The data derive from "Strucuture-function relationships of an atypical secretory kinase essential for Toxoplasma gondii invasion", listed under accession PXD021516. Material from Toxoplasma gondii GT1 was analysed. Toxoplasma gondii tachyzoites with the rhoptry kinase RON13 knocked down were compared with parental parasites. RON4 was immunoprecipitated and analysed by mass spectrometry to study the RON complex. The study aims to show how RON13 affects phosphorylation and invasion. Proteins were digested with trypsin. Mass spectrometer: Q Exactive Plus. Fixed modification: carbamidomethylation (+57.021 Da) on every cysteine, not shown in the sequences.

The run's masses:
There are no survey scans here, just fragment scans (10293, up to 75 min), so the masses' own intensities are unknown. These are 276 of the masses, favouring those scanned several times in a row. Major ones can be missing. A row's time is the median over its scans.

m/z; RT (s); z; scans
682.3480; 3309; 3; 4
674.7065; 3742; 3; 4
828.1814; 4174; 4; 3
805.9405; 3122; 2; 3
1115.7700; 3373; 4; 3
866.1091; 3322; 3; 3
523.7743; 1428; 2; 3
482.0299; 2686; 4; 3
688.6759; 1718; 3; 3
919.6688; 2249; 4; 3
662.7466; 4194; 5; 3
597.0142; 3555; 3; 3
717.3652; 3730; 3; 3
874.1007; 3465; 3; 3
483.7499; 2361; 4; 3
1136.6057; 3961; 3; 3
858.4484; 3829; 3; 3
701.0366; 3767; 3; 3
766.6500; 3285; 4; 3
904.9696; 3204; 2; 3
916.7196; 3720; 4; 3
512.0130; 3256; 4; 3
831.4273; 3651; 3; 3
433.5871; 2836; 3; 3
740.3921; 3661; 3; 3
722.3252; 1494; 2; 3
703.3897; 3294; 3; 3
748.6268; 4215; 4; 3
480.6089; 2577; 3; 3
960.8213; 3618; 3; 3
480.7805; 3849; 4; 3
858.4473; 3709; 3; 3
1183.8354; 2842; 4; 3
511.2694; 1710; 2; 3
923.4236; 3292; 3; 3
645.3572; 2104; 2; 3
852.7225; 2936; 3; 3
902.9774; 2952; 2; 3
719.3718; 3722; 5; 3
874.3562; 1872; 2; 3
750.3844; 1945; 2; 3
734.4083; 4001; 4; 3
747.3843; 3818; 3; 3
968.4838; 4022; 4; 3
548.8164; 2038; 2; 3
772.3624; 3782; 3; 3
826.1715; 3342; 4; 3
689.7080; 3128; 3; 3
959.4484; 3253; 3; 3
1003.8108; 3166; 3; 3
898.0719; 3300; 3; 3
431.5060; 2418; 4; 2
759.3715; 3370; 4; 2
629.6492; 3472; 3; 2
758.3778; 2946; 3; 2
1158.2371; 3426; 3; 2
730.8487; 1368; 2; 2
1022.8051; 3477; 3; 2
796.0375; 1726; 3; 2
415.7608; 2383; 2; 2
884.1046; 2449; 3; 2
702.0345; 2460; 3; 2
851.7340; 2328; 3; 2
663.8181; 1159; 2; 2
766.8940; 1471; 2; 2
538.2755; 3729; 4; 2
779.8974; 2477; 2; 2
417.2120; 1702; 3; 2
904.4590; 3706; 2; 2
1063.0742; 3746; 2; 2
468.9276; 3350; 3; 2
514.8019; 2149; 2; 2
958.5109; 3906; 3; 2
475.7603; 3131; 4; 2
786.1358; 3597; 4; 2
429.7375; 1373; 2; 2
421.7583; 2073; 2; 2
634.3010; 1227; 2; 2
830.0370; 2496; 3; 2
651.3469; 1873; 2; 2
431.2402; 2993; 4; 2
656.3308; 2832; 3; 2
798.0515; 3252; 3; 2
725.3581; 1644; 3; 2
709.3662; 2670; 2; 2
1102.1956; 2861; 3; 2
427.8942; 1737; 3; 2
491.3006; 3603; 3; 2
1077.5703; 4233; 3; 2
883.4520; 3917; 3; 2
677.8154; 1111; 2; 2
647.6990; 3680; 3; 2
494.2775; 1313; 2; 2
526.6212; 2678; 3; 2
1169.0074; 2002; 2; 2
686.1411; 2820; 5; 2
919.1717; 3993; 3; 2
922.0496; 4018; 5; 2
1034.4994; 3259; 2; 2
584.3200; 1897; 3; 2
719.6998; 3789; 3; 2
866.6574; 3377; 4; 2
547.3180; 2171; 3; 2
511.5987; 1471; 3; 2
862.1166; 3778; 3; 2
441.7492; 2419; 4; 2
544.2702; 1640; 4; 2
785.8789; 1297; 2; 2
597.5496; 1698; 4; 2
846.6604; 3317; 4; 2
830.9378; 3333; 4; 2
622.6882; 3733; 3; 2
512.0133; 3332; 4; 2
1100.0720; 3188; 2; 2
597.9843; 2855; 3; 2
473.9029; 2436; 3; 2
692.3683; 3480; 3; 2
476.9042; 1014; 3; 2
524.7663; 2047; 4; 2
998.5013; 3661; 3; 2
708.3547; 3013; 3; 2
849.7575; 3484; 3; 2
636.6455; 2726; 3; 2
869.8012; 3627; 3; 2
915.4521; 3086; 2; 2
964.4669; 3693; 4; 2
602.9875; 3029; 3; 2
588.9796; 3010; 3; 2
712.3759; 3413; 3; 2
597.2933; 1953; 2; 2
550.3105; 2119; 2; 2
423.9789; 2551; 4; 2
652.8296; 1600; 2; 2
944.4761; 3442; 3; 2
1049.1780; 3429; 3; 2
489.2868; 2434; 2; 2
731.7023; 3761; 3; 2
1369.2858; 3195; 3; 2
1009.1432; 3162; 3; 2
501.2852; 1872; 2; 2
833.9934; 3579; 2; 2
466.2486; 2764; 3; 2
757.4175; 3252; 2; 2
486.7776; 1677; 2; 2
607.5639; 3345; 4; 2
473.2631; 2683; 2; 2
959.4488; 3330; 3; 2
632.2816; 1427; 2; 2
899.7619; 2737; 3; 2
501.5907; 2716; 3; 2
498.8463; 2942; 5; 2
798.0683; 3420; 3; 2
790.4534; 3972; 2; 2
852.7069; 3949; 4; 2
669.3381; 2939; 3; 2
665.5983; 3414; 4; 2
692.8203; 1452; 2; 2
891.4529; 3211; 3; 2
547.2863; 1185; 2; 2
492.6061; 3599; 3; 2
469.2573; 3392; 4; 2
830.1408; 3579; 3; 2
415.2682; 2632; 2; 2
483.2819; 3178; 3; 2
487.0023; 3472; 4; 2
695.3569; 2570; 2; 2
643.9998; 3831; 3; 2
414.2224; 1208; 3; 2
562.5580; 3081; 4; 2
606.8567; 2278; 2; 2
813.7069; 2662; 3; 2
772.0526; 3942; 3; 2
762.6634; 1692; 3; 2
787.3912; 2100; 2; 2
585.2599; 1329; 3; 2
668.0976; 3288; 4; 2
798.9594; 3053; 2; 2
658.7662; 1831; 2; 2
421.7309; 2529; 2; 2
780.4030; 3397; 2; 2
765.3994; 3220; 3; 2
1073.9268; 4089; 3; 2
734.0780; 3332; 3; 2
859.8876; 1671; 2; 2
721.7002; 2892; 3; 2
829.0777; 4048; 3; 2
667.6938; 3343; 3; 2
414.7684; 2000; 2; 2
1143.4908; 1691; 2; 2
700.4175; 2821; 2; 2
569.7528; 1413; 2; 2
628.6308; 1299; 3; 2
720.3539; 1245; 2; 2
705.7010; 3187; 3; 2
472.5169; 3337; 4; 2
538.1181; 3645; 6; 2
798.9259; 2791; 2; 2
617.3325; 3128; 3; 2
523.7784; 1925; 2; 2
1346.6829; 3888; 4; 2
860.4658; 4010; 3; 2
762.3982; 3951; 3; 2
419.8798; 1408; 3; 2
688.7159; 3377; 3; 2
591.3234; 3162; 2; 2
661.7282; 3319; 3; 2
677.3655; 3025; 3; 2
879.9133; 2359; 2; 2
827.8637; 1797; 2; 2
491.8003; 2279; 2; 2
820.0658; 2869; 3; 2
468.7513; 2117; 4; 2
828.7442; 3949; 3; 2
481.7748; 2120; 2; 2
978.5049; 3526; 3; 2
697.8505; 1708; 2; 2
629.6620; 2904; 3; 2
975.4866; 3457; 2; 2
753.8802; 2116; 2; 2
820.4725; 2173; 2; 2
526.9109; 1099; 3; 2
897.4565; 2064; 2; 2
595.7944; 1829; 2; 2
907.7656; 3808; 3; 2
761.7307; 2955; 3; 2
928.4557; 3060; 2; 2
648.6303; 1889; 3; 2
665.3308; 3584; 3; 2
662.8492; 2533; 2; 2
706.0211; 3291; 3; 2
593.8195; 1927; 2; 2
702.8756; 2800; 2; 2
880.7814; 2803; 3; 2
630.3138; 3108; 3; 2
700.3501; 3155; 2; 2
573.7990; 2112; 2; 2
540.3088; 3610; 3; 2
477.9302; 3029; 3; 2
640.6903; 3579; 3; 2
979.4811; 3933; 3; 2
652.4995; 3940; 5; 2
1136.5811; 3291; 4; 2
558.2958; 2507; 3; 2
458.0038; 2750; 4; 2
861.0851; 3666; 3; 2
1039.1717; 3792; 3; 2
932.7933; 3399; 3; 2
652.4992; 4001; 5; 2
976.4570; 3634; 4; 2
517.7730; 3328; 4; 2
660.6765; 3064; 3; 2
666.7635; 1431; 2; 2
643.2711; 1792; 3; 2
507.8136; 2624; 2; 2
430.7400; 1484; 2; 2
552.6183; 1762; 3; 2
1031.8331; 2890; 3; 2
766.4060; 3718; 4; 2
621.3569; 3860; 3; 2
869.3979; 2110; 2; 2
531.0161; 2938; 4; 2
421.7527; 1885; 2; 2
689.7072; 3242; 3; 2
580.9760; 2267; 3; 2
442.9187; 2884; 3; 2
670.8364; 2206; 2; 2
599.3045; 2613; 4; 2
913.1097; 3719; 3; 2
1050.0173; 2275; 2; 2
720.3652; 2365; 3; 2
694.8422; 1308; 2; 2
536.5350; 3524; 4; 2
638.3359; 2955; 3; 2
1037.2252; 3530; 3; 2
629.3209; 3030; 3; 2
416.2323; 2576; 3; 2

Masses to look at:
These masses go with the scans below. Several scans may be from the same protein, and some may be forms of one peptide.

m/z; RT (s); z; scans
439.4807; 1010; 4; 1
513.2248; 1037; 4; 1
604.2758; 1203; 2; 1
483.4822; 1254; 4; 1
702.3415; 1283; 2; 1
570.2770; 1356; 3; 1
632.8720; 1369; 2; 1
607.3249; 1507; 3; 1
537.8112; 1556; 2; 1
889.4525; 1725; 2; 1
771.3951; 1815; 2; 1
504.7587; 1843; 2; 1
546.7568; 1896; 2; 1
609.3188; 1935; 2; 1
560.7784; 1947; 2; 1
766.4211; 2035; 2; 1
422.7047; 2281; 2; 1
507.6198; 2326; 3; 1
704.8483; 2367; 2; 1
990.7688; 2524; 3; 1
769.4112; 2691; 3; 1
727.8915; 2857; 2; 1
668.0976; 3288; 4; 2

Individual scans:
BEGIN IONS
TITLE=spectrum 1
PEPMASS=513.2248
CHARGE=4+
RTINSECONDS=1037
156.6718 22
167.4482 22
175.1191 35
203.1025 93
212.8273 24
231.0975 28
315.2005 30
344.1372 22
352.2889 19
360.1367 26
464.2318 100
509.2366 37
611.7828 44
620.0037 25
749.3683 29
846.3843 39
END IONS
Peak assignments: y1+ +R 175.1191, y7+ 846.3843, y9++ +GN 509.2366, b2+ +TE 231.0975, b3+ +E 360.1367, a2+ 203.1025
Shortlist:
#1 TEEADKETEGNSSCSHLR	0.90
From: aspartyl aminopeptidase (TGGT1_297970, S7UJV5)

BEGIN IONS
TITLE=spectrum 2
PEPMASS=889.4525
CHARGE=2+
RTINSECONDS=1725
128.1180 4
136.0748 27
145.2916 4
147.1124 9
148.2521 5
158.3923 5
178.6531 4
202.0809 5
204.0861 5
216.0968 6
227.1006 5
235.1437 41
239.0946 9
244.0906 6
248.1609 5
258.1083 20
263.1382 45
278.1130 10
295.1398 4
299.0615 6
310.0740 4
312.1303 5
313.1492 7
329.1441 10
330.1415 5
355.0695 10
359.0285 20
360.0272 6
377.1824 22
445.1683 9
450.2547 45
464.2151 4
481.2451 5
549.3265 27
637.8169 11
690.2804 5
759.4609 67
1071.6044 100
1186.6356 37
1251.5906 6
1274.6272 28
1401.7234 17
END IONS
Peak assignments: y1+ +K 147.1124, y2+ +T 248.1609, y4+ +TT 450.2547, y5+ +V 549.3265, y7+ +PI 759.4609, y10+ +PSQ 1071.6044, y11+ +D 1186.6356, y13+ +SQ 1401.7234, b2+ +VY 263.1382, b3+ +N 377.1824, b4+ +S 464.2151, b6-NH3+ 690.2804, a2+ 235.1437, internal NS 202.0809, internal SQ 216.0968, internal QD 244.0906, internal YN 278.1130, internal PSQ-H2O 295.1398, internal NSQ-H2O 312.1303, internal PSQ 313.1492, internal NSQ 330.1415, internal NSQD 445.1683, imm. Y 136.0748
Shortlist:
#1 VYNSQDPSQPIVTTTK	0.99
From: WD domain, G-beta repeat-containing protein (TGGT1_257560, S7UZF8)

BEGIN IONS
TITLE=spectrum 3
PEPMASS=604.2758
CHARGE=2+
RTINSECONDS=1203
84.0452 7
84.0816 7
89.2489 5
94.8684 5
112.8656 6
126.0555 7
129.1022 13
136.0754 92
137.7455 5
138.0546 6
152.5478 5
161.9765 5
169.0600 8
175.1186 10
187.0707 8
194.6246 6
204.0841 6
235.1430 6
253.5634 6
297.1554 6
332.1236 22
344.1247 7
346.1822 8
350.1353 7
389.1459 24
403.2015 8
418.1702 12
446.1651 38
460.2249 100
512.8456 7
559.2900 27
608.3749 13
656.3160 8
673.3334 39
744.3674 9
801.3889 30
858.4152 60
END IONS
Peak assignments: y1+ +R 175.1186, y3+ +GN 346.1822, y4+ +G 403.2015, y5+ +G 460.2249, y6+ +V 559.2900, y7+ +N 673.3334, y8+ +A 744.3674, y9+ +G 801.3889, y10+ +G 858.4152, b2+ +EG 187.0707, b3+ +Y 350.1353, y7-NH3+ 656.3160, b2-H2O+ 169.0600, b3-H2O+ 332.1236, b4-H2O+ 389.1459, b5-H2O+ 446.1651, imm. E-H2O 84.0452, imm. Y 136.0754
Shortlist:
#1 EGYGGANVGGGNR	0.99
From: WD domain, G-beta repeat-containing protein (TGGT1_257560, S7UZF8)

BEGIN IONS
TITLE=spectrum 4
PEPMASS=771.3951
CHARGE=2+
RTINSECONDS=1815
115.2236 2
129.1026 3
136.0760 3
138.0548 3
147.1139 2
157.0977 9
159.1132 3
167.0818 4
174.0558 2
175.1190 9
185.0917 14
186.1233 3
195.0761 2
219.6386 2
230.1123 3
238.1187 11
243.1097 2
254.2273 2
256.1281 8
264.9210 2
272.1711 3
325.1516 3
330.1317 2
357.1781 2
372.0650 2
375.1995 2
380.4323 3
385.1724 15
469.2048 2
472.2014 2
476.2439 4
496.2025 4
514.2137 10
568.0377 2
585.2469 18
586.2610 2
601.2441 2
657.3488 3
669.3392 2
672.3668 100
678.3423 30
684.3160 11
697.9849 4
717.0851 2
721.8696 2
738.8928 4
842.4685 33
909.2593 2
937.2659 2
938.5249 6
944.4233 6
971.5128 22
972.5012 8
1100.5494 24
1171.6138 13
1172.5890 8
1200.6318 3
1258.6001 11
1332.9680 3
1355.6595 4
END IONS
Peak assignments: y1+ +R 175.1190, y3+ +AE 375.1995, y4+ +T 476.2439, y6+ +PV 672.3668, y8+ +AV 842.4685, y9+ +E 971.5128, y10+ +E 1100.5494, y11+ +A 1171.6138, y13+ +PS 1355.6595, y13++ 678.3423, y14++ +S 721.8696, y13-H2O++ 669.3392, a2+ 159.1132, internal SP-CO 157.0977, internal SP-H2O 167.0818, internal SP 185.0917, internal PSA-H2O 238.1187, internal PSA 256.1281, internal AEE 330.1317, internal PSAE 385.1724, internal PSAEE 514.2137, internal PSAEEA 585.2469
Shortlist:
#1 VSPSAEEAVPVTAER	0.99
From: Uncharacterized protein (TGGT1_260520, S7UYP6)

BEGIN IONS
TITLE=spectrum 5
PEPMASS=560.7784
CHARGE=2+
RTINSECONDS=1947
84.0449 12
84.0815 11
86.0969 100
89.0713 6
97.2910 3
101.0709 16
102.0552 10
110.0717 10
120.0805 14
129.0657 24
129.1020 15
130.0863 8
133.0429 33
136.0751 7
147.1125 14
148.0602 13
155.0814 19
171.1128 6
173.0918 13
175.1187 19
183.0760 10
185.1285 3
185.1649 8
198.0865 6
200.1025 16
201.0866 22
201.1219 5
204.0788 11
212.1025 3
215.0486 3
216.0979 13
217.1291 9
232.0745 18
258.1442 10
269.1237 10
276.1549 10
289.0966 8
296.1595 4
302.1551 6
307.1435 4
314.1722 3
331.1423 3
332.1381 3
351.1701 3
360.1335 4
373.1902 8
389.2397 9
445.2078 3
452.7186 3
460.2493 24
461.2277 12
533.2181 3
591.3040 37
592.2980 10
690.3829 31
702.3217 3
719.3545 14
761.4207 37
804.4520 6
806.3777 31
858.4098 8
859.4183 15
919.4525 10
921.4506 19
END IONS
Peak assignments: y1+ +K 147.1125, y2+ +E 276.1549, y3+ +L 389.2397, y5++ +MA 296.1595, y6+ +V 690.3829, y7+ +A 761.4207, y8+ +C 921.4506, y8++ 461.2277, b2+ +AG 129.0657, b3+ +A 200.1025, b4+ +C 360.1335, y1-H2O+ 129.1020, y1-NH3+ 130.0863, y2-H2O+ 258.1442, y8-NH3++ 452.7186, a2+ 101.0709, a4+ 332.1381, internal GAC 289.0966, internal AVM 302.1551, internal ALE 314.1722, internal CAV 331.1423, internal AVMA 373.1902, internal MALE 445.2078, imm. E-H2O 84.0449, imm. K-NH3 84.0815, imm. L/I 86.0969, imm. E 102.0552, imm. C(cam) 133.0429
Shortlist:
#1 AGACAVMALEK	0.99
From: pyridoxal 5'-phosphate synthase (glutamine hydrolyzing) (TGGT1_237140, S7UQ24)

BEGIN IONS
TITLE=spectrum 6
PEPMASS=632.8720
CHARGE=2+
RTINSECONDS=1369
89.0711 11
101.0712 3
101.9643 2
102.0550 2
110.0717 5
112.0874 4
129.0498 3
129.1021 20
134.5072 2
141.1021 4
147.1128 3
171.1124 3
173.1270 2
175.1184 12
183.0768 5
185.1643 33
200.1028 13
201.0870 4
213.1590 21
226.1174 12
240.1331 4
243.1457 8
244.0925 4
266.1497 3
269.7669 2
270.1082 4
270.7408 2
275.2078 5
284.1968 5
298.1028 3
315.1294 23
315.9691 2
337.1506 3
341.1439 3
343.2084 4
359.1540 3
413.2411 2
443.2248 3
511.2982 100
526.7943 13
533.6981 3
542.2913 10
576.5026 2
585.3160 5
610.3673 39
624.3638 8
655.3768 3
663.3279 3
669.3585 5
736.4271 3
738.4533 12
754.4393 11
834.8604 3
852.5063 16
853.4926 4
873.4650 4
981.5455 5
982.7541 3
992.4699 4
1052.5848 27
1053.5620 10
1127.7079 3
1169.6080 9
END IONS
Peak assignments: y1+ +R 175.1184, y3+ +PA 343.2084, y5+ +PA 511.2982, y6+ +V 610.3673, y7+ +K 738.4533, y8+ +N 852.5063, y9+ +E 981.5455, y10+ +A 1052.5848, y10++ 526.7943, b2+ +IV 213.1590, b3+ +A 284.1968, b4+ +E 413.2411, b6+ +NK 655.3768, b7+ +V 754.4393, b7-H2O+ 736.4271, a2+ 185.1643, parent-NH3++ 624.3638, internal VA 171.1124, internal AE-H2O 183.0768, internal AE 201.0870, internal APA 240.1331, internal NK 243.1457, internal EN 244.0925, internal PAP 266.1497, internal AEN 315.1294, internal AENK 443.2248, imm. E 102.0550, imm. R-NH3 112.0874
Shortlist:
#1 IVAENKVPAPAR	0.99
From: 60S acidic ribosomal protein P0 (TGGT1_218410, A0A125YFP0)

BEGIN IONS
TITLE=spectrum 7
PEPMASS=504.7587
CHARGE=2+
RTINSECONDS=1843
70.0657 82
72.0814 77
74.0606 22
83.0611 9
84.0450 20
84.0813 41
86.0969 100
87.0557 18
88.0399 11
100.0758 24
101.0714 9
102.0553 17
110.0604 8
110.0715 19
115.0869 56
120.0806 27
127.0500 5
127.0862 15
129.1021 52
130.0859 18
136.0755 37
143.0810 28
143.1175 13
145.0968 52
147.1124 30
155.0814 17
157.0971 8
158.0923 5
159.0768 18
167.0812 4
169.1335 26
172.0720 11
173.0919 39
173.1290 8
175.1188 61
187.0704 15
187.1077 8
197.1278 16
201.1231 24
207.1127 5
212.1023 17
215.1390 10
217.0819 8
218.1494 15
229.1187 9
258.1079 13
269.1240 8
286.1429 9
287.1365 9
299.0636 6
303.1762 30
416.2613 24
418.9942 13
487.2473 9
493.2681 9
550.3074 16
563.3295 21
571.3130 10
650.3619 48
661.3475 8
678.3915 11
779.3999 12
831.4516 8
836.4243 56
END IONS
Peak assignments: y1+ +R 175.1188, y3+ +GA 303.1762, y4+ +L 416.2613, y5+ +F 563.3295, y6+ +S 650.3619, y7+ +E 779.3999, y8+ +G 836.4243, b2+ +AT 173.0919, y1-NH3+ 158.0923, b2-H2O+ 155.0814, b3-H2O+ 212.1023, a2+ 145.0968, imm. T 74.0606, imm. E-H2O 84.0450, imm. L/I 86.0969, imm. E 102.0553, imm. F 120.0806
Shortlist:
#1 ATGESFLGAR	0.99
From: C3H1-type domain-containing protein (TGGT1_308870, S7US37)

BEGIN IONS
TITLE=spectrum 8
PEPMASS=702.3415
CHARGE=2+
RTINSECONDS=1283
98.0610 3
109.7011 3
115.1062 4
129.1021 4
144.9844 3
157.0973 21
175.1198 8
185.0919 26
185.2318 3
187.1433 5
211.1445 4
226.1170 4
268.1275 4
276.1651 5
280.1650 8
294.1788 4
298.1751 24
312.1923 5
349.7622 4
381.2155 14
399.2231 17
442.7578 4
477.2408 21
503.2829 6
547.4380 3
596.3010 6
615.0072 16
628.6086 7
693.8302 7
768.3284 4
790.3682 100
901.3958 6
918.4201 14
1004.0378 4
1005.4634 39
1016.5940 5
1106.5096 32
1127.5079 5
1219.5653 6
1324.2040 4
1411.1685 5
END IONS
Peak assignments: y1+ +R 175.1198, y4+ +SSQ 477.2408, y7+ +PTD 790.3682, y8+ +Q 918.4201, y9+ +S 1005.4634, y10+ +T 1106.5096, b2+ +SP 185.0919, b3+ +L 298.1751, b4+ +T 399.2231, y8-NH3+ 901.3958, b3-H2O+ 280.1650, b4-H2O+ 381.2155, b6-H2O+ 596.3010, a2+ 157.0973, parent-NH3++ 693.8302, internal PL 211.1445, internal QP 226.1170, internal PLT-H2O 294.1788, internal PLT 312.1923
Shortlist:
#1 SPLTSQPTDSSQR	0.99
From: Uncharacterized protein (TGGT1_288570, S7UPH8)

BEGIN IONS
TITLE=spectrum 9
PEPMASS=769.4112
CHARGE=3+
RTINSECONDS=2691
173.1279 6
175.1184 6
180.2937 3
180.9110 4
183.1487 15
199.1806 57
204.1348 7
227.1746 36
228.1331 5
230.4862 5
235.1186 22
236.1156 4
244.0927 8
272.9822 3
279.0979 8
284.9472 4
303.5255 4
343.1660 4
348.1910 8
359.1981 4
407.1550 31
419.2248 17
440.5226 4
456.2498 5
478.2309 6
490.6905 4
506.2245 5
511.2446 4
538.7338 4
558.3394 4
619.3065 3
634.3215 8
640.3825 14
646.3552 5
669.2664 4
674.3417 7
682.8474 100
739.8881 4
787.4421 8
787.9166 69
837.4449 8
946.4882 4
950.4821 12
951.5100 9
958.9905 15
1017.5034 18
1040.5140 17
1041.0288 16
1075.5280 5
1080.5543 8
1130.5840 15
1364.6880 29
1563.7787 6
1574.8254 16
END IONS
Peak assignments: y2+ +GK 204.1348, y4+ +GS 348.1910, y5+ +A 419.2248, y8+ +GAV 646.3552, y11+ +QNE 1017.5034, y12+ +L 1130.5840, y13++ +H 634.3215, y14+ +P 1364.6880, y14++ 682.8474, y16+ +PL 1574.8254, y16++ 787.9166, y17++ +V 837.4449, y19++ +DQ 958.9905, y20++ +Y 1040.5140, b2+ +LL 227.1746, b21++ 1080.5543, y14-NH3++ 674.3417, y19-NH3++ 950.4821, a2+ 199.1806, internal QV 228.1331, internal PH 235.1186, internal DQ 244.0927, internal YD 279.0979, internal YDQ 407.1550, internal YDQV 506.2245, internal PLPHL 558.3394
Shortlist:
#1 LLYDQVPLPHLQNEGAVAGSGK	0.99
From: Putative endoplasmic reticulum oxidoreductin (TGGT1_300380, S7UGN7)

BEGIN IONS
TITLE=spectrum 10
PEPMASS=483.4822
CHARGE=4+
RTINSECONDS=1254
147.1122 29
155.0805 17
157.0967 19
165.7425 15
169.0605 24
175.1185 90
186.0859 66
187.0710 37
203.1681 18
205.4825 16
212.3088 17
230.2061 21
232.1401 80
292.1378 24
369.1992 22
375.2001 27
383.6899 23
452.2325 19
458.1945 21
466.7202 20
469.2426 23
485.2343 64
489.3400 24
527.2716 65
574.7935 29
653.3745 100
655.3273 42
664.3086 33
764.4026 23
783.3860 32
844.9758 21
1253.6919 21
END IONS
Peak assignments: y1+ +R 175.1185, y2+ +G 232.1401, y3+ +H 369.1992, y5+ +GT 527.2716, y6+ +Q 655.3273, y7+ +Q 783.3860, y14+++ 485.2343, b7+ 664.3086, y4-H2O+ 452.2325, y7-NH3++ 383.6899, a2+ 157.0967, internal PG 155.0805, internal EG-H2O 169.0605, internal GQ 186.0859, internal EG 187.0710
Shortlist:
#1 SPGHVEGLGEGQQQGTHGR	0.90
From: Trimethylguanosine synthase (TGGT1_285520, S7W2Y1)

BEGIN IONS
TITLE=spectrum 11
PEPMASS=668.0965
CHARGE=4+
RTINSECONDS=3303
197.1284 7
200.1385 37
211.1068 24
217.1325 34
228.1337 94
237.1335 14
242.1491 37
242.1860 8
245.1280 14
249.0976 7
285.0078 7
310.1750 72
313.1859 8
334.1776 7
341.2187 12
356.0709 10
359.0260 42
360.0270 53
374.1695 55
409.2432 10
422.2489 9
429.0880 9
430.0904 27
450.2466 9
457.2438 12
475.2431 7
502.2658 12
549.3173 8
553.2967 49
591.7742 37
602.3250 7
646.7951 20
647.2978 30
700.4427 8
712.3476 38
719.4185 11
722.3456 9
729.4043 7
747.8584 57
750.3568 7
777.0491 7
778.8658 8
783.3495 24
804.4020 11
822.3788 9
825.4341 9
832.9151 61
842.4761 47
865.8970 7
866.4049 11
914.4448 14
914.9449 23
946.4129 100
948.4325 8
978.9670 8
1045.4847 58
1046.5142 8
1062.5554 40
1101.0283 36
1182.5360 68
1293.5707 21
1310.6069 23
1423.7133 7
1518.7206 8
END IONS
Peak assignments: y2+ +YK 310.1750, y3+ +V 409.2432, y5+ +GS 553.2967, y7+ +DD 783.3495, y8+ +Y 946.4129, y9+ +V 1045.4847, y10+ +H 1182.5360, y10++ 591.7742, y11+ +Q 1310.6069, y12++ +I 712.3476, y13++ +A 747.8584, y14++ +L 804.4020, y15++ +G 832.9151, y16++ +Y 914.4448, y17++ +E 978.9670, y19++ +PF 1101.0283, y20+++ +K 777.0491, b2+ +LN 228.1337, b3+ +I 341.2187, b7+ 842.4761, b9+ +YG 1062.5554, y11-NH3+ 1293.5707, y11-H2O++ 646.7951, y11-NH3++ 647.2978, b2-NH3+ 211.1068, a2+ 200.1385, internal PF-CO 217.1325, internal HV 237.1335, internal IQ 242.1491, internal IK 242.1860, internal PF 245.1280, internal AIQ 313.1859, internal YGL 334.1776, internal PFE 374.1695, internal AIQH 450.2466, internal KPFE 502.2658, y16++ iso1 914.9449
Shortlist:
#1 LNIKPFEYGLAIQHVYDDGSVYK	0.99
From: 60S acidic ribosomal protein P0 (TGGT1_218410, A0A125YFP0)

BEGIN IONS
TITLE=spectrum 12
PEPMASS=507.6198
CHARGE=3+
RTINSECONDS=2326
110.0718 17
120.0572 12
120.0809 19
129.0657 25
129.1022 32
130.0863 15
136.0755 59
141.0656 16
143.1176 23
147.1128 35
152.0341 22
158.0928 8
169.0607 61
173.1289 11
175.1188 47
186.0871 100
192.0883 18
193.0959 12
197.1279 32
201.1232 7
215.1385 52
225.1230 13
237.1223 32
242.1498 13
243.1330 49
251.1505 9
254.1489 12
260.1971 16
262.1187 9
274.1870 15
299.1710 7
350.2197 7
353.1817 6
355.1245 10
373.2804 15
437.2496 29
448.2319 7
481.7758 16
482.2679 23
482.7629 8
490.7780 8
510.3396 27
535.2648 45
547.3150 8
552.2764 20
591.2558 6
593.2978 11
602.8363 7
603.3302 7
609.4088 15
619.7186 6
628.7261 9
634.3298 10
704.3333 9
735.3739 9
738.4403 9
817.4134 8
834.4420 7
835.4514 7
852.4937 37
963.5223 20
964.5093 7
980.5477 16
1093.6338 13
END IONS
Peak assignments: y1+ +K 147.1128, y2+ +I 260.1971, y3+ +L 373.2804, y4+ +H 510.3396, y5+ +V 609.4088, y7+ +NE 852.4937, y8+ +Q 980.5477, y8++ 490.7780, y9+ +I 1093.6338, b2+ +GQ 186.0871, b3+ +I 299.1710, y1-H2O+ 129.1022, y1-NH3+ 130.0863, y8-NH3+ 963.5223, y8-H2O++ 481.7758, y8-NH3++ 482.2679, y10-H2O++ 602.8363, y10-NH3++ 603.3302, b2-NH3+ 169.0607, a2+ 158.0928, internal VHL 350.2197, imm. H 110.0718
Shortlist:
#1 GQIEIQNEVHLIK	0.99
From: 60S acidic ribosomal protein P0 (TGGT1_218410, A0A125YFP0)

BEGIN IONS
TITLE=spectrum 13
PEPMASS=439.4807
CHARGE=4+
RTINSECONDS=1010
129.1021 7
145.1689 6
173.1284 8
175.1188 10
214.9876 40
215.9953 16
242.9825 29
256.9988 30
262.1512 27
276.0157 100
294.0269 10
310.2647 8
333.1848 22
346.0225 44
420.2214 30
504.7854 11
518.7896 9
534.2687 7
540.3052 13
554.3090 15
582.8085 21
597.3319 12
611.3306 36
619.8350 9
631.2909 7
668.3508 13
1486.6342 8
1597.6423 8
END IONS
Peak assignments: y1+ +R 175.1188, y2+ +S 262.1512, y3+ +A 333.1848, y4+ +S 420.2214, y5+ +N 534.2687, b9++ 518.7896, b10++ +A 554.3090, b11++ +G 582.8085, b12++ +G 611.3306, b13++ +N 668.3508, y7-NH3+ 631.2909
Shortlist:
#1 QRVPQRPSSAGGNSASR	0.99
From: Uncharacterized protein (TGGT1_288570, S7UPH8)

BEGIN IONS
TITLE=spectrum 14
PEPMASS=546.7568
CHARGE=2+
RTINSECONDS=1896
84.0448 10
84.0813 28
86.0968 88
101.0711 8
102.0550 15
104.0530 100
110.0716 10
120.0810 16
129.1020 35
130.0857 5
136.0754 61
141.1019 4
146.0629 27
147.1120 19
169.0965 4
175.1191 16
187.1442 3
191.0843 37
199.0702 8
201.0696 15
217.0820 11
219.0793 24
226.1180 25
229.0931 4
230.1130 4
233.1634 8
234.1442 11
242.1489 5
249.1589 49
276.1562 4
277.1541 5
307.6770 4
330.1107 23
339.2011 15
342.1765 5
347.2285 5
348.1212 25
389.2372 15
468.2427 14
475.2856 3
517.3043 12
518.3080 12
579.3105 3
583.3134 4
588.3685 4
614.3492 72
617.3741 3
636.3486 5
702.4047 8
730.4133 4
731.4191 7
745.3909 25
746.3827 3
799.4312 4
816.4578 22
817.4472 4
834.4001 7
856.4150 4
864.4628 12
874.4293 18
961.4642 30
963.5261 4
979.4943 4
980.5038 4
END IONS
Peak assignments: y1+ +K 147.1120, y2+ +E 276.1562, y3+ +L 389.2372, y4+ +Q 517.3043, y5+ +P 614.3492, y5++ 307.6770, y6+ +M 745.3909, y7+ +E 874.4293, y8+ +S 961.4642, b2+ +MS 219.0793, b3+ +E 348.1212, y1-H2O+ 129.1020, y1-NH3+ 130.0857, y7-H2O+ 856.4150, b2-H2O+ 201.0696, b3-H2O+ 330.1107, a2+ 191.0843, internal SE-H2O 199.0702, internal SE 217.0820, internal PQ 226.1180, internal QL 242.1489, internal PQL 339.2011, internal PQLE 468.2427, imm. E-H2O 84.0448, imm. K-NH3 84.0813, imm. L/I 86.0968, imm. Q 101.0711, imm. E 102.0550, imm. M 104.0530
Shortlist:
#1 MSEMPQLEK	0.99
From: 60S acidic ribosomal protein P0 (TGGT1_218410, A0A125YFP0)

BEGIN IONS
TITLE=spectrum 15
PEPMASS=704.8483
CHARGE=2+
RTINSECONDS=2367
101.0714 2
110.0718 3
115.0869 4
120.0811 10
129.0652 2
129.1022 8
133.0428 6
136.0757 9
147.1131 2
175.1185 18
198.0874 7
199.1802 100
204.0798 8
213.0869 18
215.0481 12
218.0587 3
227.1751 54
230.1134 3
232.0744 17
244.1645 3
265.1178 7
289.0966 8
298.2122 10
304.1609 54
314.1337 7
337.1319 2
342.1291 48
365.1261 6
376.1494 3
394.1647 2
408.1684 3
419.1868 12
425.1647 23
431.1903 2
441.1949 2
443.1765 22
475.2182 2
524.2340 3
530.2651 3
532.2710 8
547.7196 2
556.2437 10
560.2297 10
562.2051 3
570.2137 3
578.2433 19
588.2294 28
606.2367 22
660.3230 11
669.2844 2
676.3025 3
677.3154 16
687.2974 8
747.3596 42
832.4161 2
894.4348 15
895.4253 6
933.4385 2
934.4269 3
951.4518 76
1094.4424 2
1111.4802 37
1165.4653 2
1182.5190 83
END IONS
Peak assignments: y1+ +R 175.1185, y2+ +E 304.1609, y3+ +D 419.1868, y4+ +L 532.2710, y5+ +Q 660.3230, y6+ +S 747.3596, y7+ +F 894.4348, y8+ +G 951.4518, y9+ +C 1111.4802, y9++ 556.2437, y10+ +A 1182.5190, b2+ +LI 227.1751, b3+ +A 298.2122, y8-H2O+ 933.4385, y8-NH3+ 934.4269, a2+ 199.1802, internal AC-CO 204.0798, internal CG 218.0587, internal AC 232.0744, internal ACG 289.0966, internal CGF 365.1261, imm. Q 101.0714, imm. F 120.0811, imm. C(cam) 133.0428
Shortlist:
#1 LIACGFSQLDER	0.99
From: aspartyl aminopeptidase (TGGT1_297970, S7UJV5)

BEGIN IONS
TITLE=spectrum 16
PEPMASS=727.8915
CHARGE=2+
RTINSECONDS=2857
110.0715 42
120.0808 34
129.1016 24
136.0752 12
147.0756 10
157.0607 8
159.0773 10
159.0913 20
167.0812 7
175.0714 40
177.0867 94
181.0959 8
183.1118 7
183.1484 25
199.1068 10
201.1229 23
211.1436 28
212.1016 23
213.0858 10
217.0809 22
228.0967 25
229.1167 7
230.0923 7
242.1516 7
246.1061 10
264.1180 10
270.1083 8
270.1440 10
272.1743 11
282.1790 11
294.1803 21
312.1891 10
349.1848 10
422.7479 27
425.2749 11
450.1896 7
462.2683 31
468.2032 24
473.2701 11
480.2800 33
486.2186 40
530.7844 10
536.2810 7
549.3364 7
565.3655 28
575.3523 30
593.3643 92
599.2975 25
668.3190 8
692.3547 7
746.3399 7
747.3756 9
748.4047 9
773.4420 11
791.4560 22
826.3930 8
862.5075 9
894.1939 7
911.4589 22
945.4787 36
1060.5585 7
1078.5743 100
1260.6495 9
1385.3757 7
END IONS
Peak assignments: y2+ +SA 177.0867, y3+ +S 264.1180, b2+ +LP 211.1436, b3+ +A 282.1790, b5+ +PT 480.2800, b6+ +I 593.3643, b8+ +PT 791.4560, b9+ +A 862.5075, b11+ +TD 1078.5743, y2-H2O+ 159.0773, y3-H2O+ 246.1061, b5-H2O+ 462.2683, b6-H2O+ 575.3523, b11-H2O+ 1060.5585, a2+ 183.1484, a6+ 565.3655, internal SS-CO 147.0756, internal SS-H2O 157.0607, internal SS 175.0714, internal PT-H2O 181.0959, internal LS-H2O 183.1118, internal PT 199.1068, internal LS 201.1229, internal TD 217.0809, internal DL 229.1167, internal APT 270.1440, internal PTI-H2O 294.1803, internal PTI 312.1891, internal PTATD 486.2186, internal PTATDL 599.2975
Shortlist:
#1 LPAPTIPTATDLSSA	0.99
From: Proteasome subunit alpha type (TGGT1_249590, A0A125YVM8)

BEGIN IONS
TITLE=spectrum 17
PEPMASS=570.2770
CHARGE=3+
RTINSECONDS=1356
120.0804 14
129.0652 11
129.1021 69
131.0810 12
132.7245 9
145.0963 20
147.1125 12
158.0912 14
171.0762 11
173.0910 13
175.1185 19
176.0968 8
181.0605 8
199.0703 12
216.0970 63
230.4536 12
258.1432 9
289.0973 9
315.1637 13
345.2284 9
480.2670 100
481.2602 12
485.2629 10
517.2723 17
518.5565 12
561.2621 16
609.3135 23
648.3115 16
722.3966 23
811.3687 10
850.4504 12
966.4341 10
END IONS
Peak assignments: y1+ +R 175.1185, y4+ +PHA 480.2670, y5+ +E 609.3135, y6+ +I 722.3966, y7+ +Q 850.4504, b2+ +TN 216.0970, b3+ +V 315.1637, y1-NH3+ 158.0912, y9-NH3++ 561.2621, b2-NH3+ 199.0703, internal AG 129.0652, internal CQ 289.0973
Shortlist:
#1 TNVQAGCQQIEPHAR	0.99
From: Carrier superfamily protein (TGGT1_248320, S7WGM8)

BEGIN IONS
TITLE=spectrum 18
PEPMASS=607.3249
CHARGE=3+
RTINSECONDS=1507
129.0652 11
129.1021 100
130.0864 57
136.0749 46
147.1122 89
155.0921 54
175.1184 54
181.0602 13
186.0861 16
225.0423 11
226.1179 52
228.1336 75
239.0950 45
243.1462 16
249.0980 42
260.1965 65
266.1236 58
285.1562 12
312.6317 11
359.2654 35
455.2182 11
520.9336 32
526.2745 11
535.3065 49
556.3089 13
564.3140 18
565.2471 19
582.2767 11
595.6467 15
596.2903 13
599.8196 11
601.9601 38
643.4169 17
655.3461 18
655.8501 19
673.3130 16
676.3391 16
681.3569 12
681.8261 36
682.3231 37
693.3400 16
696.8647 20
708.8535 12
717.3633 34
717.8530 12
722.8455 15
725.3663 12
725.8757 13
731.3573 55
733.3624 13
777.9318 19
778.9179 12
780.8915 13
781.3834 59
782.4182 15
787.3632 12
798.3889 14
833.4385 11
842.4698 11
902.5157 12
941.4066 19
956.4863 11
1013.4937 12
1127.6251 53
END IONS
Peak assignments: y1+ +K 147.1122, y2+ +I 260.1965, y3+ +V 359.2654, y6+ +QGV 643.4169, y8+ +MQ 902.5157, y10+ +PQ 1127.6251, y10++ 564.3140, y14++ 777.9318, b2+ +HQ 266.1236, b5+ +GQN 565.2471, b6+ +K 693.3400, b12++ 681.8261, b13++ +V 731.3573, b14++ +V 780.8915, y1-H2O+ 129.1021, y1-NH3+ 130.0864, y15-NH3++ 833.4385, b2-NH3+ 249.0980, b12-NH3++ 673.3130, b13-NH3++ 722.8455, internal QGV 285.1562, b12++ iso1 682.3231
Shortlist:
#1 HQGQNKPQMQQGVVIK	0.99
From: aspartyl aminopeptidase (TGGT1_297970, S7UJV5)

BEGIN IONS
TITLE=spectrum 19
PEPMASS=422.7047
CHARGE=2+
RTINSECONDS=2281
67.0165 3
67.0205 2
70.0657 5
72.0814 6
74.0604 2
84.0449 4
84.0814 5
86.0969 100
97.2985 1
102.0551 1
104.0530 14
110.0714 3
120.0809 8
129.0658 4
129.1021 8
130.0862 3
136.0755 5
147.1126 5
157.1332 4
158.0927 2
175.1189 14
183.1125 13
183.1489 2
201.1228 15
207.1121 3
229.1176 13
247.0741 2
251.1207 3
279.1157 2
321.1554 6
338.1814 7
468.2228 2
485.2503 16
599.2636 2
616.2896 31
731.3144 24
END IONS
Peak assignments: y1+ +K 147.1126, y6+ 616.2896, b2+ +VE 229.1176, y1-H2O+ 129.1021, y1-NH3+ 130.0862, y6-NH3+ 599.2636, a2+ 201.1228, imm. P 70.0657, imm. V 72.0814, imm. E-H2O 84.0449, imm. K-NH3 84.0814, imm. E 102.0551
Shortlist:
#1 VEGEEPGK	0.25
#2 another sequence or form	0.75
From: Mic1 domain-containing protein (TGGT1_310270, S7W171), if the peptide is right

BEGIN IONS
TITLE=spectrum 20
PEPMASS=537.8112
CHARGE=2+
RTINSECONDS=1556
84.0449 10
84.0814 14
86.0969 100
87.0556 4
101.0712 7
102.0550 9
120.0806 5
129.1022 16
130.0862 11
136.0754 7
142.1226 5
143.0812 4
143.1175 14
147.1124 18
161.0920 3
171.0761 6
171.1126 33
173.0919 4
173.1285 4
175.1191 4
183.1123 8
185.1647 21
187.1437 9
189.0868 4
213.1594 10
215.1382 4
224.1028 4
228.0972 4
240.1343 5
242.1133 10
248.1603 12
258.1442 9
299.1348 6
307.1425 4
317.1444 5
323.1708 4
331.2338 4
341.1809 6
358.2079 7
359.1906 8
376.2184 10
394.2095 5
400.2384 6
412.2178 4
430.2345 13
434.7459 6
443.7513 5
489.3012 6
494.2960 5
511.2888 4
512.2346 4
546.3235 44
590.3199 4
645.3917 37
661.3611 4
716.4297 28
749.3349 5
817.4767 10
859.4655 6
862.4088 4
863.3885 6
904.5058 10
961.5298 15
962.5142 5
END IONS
Peak assignments: y1+ +K 147.1124, y2+ +T 248.1603, y3+ +Q 376.2184, y4+ +I 489.3012, y5+ +G 546.3235, y6+ +V 645.3917, y7+ +A 716.4297, y8+ +T 817.4767, y9+ +S 904.5058, y10+ +G 961.5298, b2+ +LG 171.1126, b3+ +S 258.1442, b4+ +T 359.1906, y1-H2O+ 129.1022, y1-NH3+ 130.0862, y3-H2O+ 358.2079, y8-H2O++ 400.2384, y9-H2O++ 443.7513, b3-H2O+ 240.1343, b4-H2O+ 341.1809, b5-H2O+ 412.2178, b6-H2O+ 511.2888, a2+ 143.1175, internal ST-CO 161.0920, internal ST-H2O 171.0761, internal TA 173.0919, internal ST 189.0868, internal GSTA 317.1444, imm. Q-NH3 84.0449, imm. K-NH3 84.0814, imm. L/I 86.0969, imm. Q 101.0712
Shortlist:
#1 LGSTAVGIQTK	0.99
From: Proteasome subunit alpha type (TGGT1_249590, A0A125YVM8)

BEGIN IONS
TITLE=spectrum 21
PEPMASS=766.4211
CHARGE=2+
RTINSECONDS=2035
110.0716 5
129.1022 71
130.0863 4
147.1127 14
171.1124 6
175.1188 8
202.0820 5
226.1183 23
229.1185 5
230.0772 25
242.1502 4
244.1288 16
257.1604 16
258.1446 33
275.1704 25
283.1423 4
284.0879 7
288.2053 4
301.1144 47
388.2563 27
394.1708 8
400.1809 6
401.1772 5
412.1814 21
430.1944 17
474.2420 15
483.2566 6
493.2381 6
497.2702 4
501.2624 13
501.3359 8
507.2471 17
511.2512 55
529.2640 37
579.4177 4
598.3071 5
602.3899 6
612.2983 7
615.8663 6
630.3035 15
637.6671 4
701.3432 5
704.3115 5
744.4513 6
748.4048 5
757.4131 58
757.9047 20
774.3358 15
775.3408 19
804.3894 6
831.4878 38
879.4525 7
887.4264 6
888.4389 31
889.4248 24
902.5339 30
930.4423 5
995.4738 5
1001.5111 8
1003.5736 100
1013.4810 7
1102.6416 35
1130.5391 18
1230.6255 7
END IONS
Peak assignments: y1+ +K 147.1127, y2+ +Q 275.1704, y3+ +L 388.2563, y4+ +L 501.3359, y5+ +T 602.3899, y7+ +AA 744.4513, y8+ +S 831.4878, y9+ +A 902.5339, y10+ +T 1003.5736, y11+ +V 1102.6416, y12++ +K 615.8663, b4+ 430.1944, b5+ +V 529.2640, b6+ +T 630.3035, b7+ +A 701.3432, b10+ +SAA 930.4423, y1-H2O+ 129.1022, y1-NH3+ 130.0863, y2-H2O+ 257.1604, y2-NH3+ 258.1446, b3-H2O+ 284.0879, b4-H2O+ 412.1814, b5-H2O+ 511.2512, b6-H2O+ 612.2983, b11-H2O+ 1013.4810, b11-H2O++ 507.2471, a5+ 501.2624, parent-H2O++ 757.4131, parent-NH3++ 757.9047, internal LQ 242.1502, internal DK 244.1288
Shortlist:
#1 EGDKVTASAATLLQK	0.99
From: 60S acidic ribosomal protein P0 (TGGT1_218410, A0A125YFP0)
Apparently also in the isolation window: NDAVEIIANDQGNR/2 at m/z 764.87, with y1+ 175.1188, b2+ 230.0772, b3+ 301.1144, b4+ 400.1809, y4+ 474.2420, y8+ 887.4264

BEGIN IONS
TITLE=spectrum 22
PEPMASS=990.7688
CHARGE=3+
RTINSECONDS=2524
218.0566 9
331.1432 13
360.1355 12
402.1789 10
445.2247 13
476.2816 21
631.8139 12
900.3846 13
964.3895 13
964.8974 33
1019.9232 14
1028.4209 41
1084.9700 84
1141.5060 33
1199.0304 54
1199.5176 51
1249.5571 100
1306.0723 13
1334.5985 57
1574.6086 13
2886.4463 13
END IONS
Peak assignments: y4+ 476.2816, y11++ 631.8139, y16++ 964.3895, y17++ +Q 1028.4209, y18++ +L 1084.9700, y19++ +I 1141.5060, y20++ +D 1199.0304, y21++ +T 1249.5571, y22++ +L 1306.0723, y23++ +G 1334.5985, b4+ 360.1355, y17-NH3++ 1019.9232, internal CGL 331.1432, internal ACGL 402.1789
Shortlist:
#1 AACGLTDILQECSCETGNNREDLSTR	0.90
From: Putative endoplasmic reticulum oxidoreductin (TGGT1_300380, S7UGN7)

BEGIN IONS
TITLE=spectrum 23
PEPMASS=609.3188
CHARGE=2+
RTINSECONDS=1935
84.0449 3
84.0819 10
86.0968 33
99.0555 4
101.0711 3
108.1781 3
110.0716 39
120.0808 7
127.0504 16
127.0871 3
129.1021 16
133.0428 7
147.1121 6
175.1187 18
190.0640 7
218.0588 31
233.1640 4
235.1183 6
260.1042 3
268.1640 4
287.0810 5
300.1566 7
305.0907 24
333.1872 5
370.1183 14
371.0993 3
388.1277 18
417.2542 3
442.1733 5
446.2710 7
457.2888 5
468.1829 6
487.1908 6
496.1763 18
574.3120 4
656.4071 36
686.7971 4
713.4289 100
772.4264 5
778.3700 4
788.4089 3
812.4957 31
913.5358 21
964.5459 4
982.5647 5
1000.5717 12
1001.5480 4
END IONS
Peak assignments: y1+ +R 175.1187, y3+ +SA 333.1872, y4+ +L 446.2710, y6+ +PI 656.4071, y7+ +G 713.4289, y8+ +V 812.4957, y9+ +T 913.5358, y10+ +S 1000.5717, b2+ +CG 218.0588, b3+ +S 305.0907, y10-H2O+ 982.5647, b3-H2O+ 287.0810, b4-H2O+ 388.1277, b5-H2O+ 487.1908, a1+ 133.0428, a2+ 190.0640, internal GPI 268.1640, imm. L/I 86.0968
Shortlist:
#1 CGSTVGPILSAR	0.99
From: aspartyl aminopeptidase (TGGT1_297970, S7UJV5)

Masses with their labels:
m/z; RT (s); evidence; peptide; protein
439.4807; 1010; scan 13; QRVPQRPSSAGGNSASR; Uncharacterized protein (S7UPH8)
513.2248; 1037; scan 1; TEEADKETEGNSSCSHLR; aspartyl aminopeptidase (S7UJV5)
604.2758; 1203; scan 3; EGYGGANVGGGNR; WD domain, G-beta repeat-containing protein (S7UZF8)
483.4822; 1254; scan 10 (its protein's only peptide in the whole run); SPGHVEGLGEGQQQGTHGR; Trimethylguanosine synthase (S7W2Y1) (rests on one peptide)
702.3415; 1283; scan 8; SPLTSQPTDSSQR; Uncharacterized protein (S7UPH8)
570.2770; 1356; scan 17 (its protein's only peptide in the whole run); TNVQAGCQQIEPHAR; Carrier superfamily protein (S7WGM8) (rests on one peptide)
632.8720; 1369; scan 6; IVAENKVPAPAR; 60S acidic ribosomal protein P0 (A0A125YFP0)
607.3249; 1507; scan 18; HQGQNKPQMQQGVVIK; aspartyl aminopeptidase (S7UJV5)
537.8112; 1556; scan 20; LGSTAVGIQTK; Proteasome subunit alpha type (A0A125YVM8)
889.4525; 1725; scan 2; VYNSQDPSQPIVTTTK; WD domain, G-beta repeat-containing protein (S7UZF8)
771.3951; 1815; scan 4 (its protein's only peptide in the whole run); VSPSAEEAVPVTAER; Uncharacterized protein (S7UYP6) (rests on one peptide)
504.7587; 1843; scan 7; ATGESFLGAR; C3H1-type domain-containing protein (S7US37)
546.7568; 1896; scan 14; MSEMPQLEK; 60S acidic ribosomal protein P0 (A0A125YFP0)
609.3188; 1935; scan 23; CGSTVGPILSAR; aspartyl aminopeptidase (S7UJV5)
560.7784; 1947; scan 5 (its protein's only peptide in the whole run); AGACAVMALEK; pyridoxal 5'-phosphate synthase (glutamine hydrolyzing) (S7UQ24) (rests on one peptide)
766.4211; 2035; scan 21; EGDKVTASAATLLQK; 60S acidic ribosomal protein P0 (A0A125YFP0)
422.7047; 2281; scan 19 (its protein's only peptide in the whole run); VEGEEPGK (only a guess); Mic1 domain-containing protein (S7W171), if the peptide is right (rests on one peptide)
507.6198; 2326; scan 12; GQIEIQNEVHLIK; 60S acidic ribosomal protein P0 (A0A125YFP0)
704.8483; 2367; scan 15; LIACGFSQLDER; aspartyl aminopeptidase (S7UJV5)
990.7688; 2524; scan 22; AACGLTDILQECSCETGNNREDLSTR; Putative endoplasmic reticulum oxidoreductin (S7UGN7)
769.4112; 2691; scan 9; LLYDQVPLPHLQNEGAVAGSGK; Putative endoplasmic reticulum oxidoreductin (S7UGN7)
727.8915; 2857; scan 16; LPAPTIPTATDLSSA; Proteasome subunit alpha type (A0A125YVM8)
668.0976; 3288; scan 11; LNIKPFEYGLAIQHVYDDGSVYK; 60S acidic ribosomal protein P0 (A0A125YFP0)

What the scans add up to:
- Scans 1, 15, 18 and 23: 4 peptides of aspartyl aminopeptidase (TGGT1_297970, S7UJV5). These scans cover residues 58-69, 230-247, 392-407 and 446-457 of its 508 residues.
- Scans 2 and 3: 2 peptides of WD domain, G-beta repeat-containing protein (TGGT1_257560, S7UZF8). These scans cover residues 484-499 and 882-894 of its 1017 residues.
- Scans 6, 11, 12, 14 and 21: 5 peptides of 60S acidic ribosomal protein P0 (TGGT1_218410, A0A125YFP0). These scans cover residues 70-78, 102-113 and 151-201 of its 314 residues.
- Scans 8 and 13: 2 peptides of Uncharacterized protein (TGGT1_288570, S7UPH8). These scans cover residues 101-113 and 215-231 of its 417 residues.
- Scans 9 and 22: 2 peptides of Putative endoplasmic reticulum oxidoreductin (TGGT1_300380, S7UGN7). These scans cover residues 265-286 and 404-429 of its 587 residues.
- Scans 16 and 20: 2 peptides of Proteasome subunit alpha type (TGGT1_249590, A0A125YVM8). These scans cover residues 33-43 and 244-258 of its 258 residues.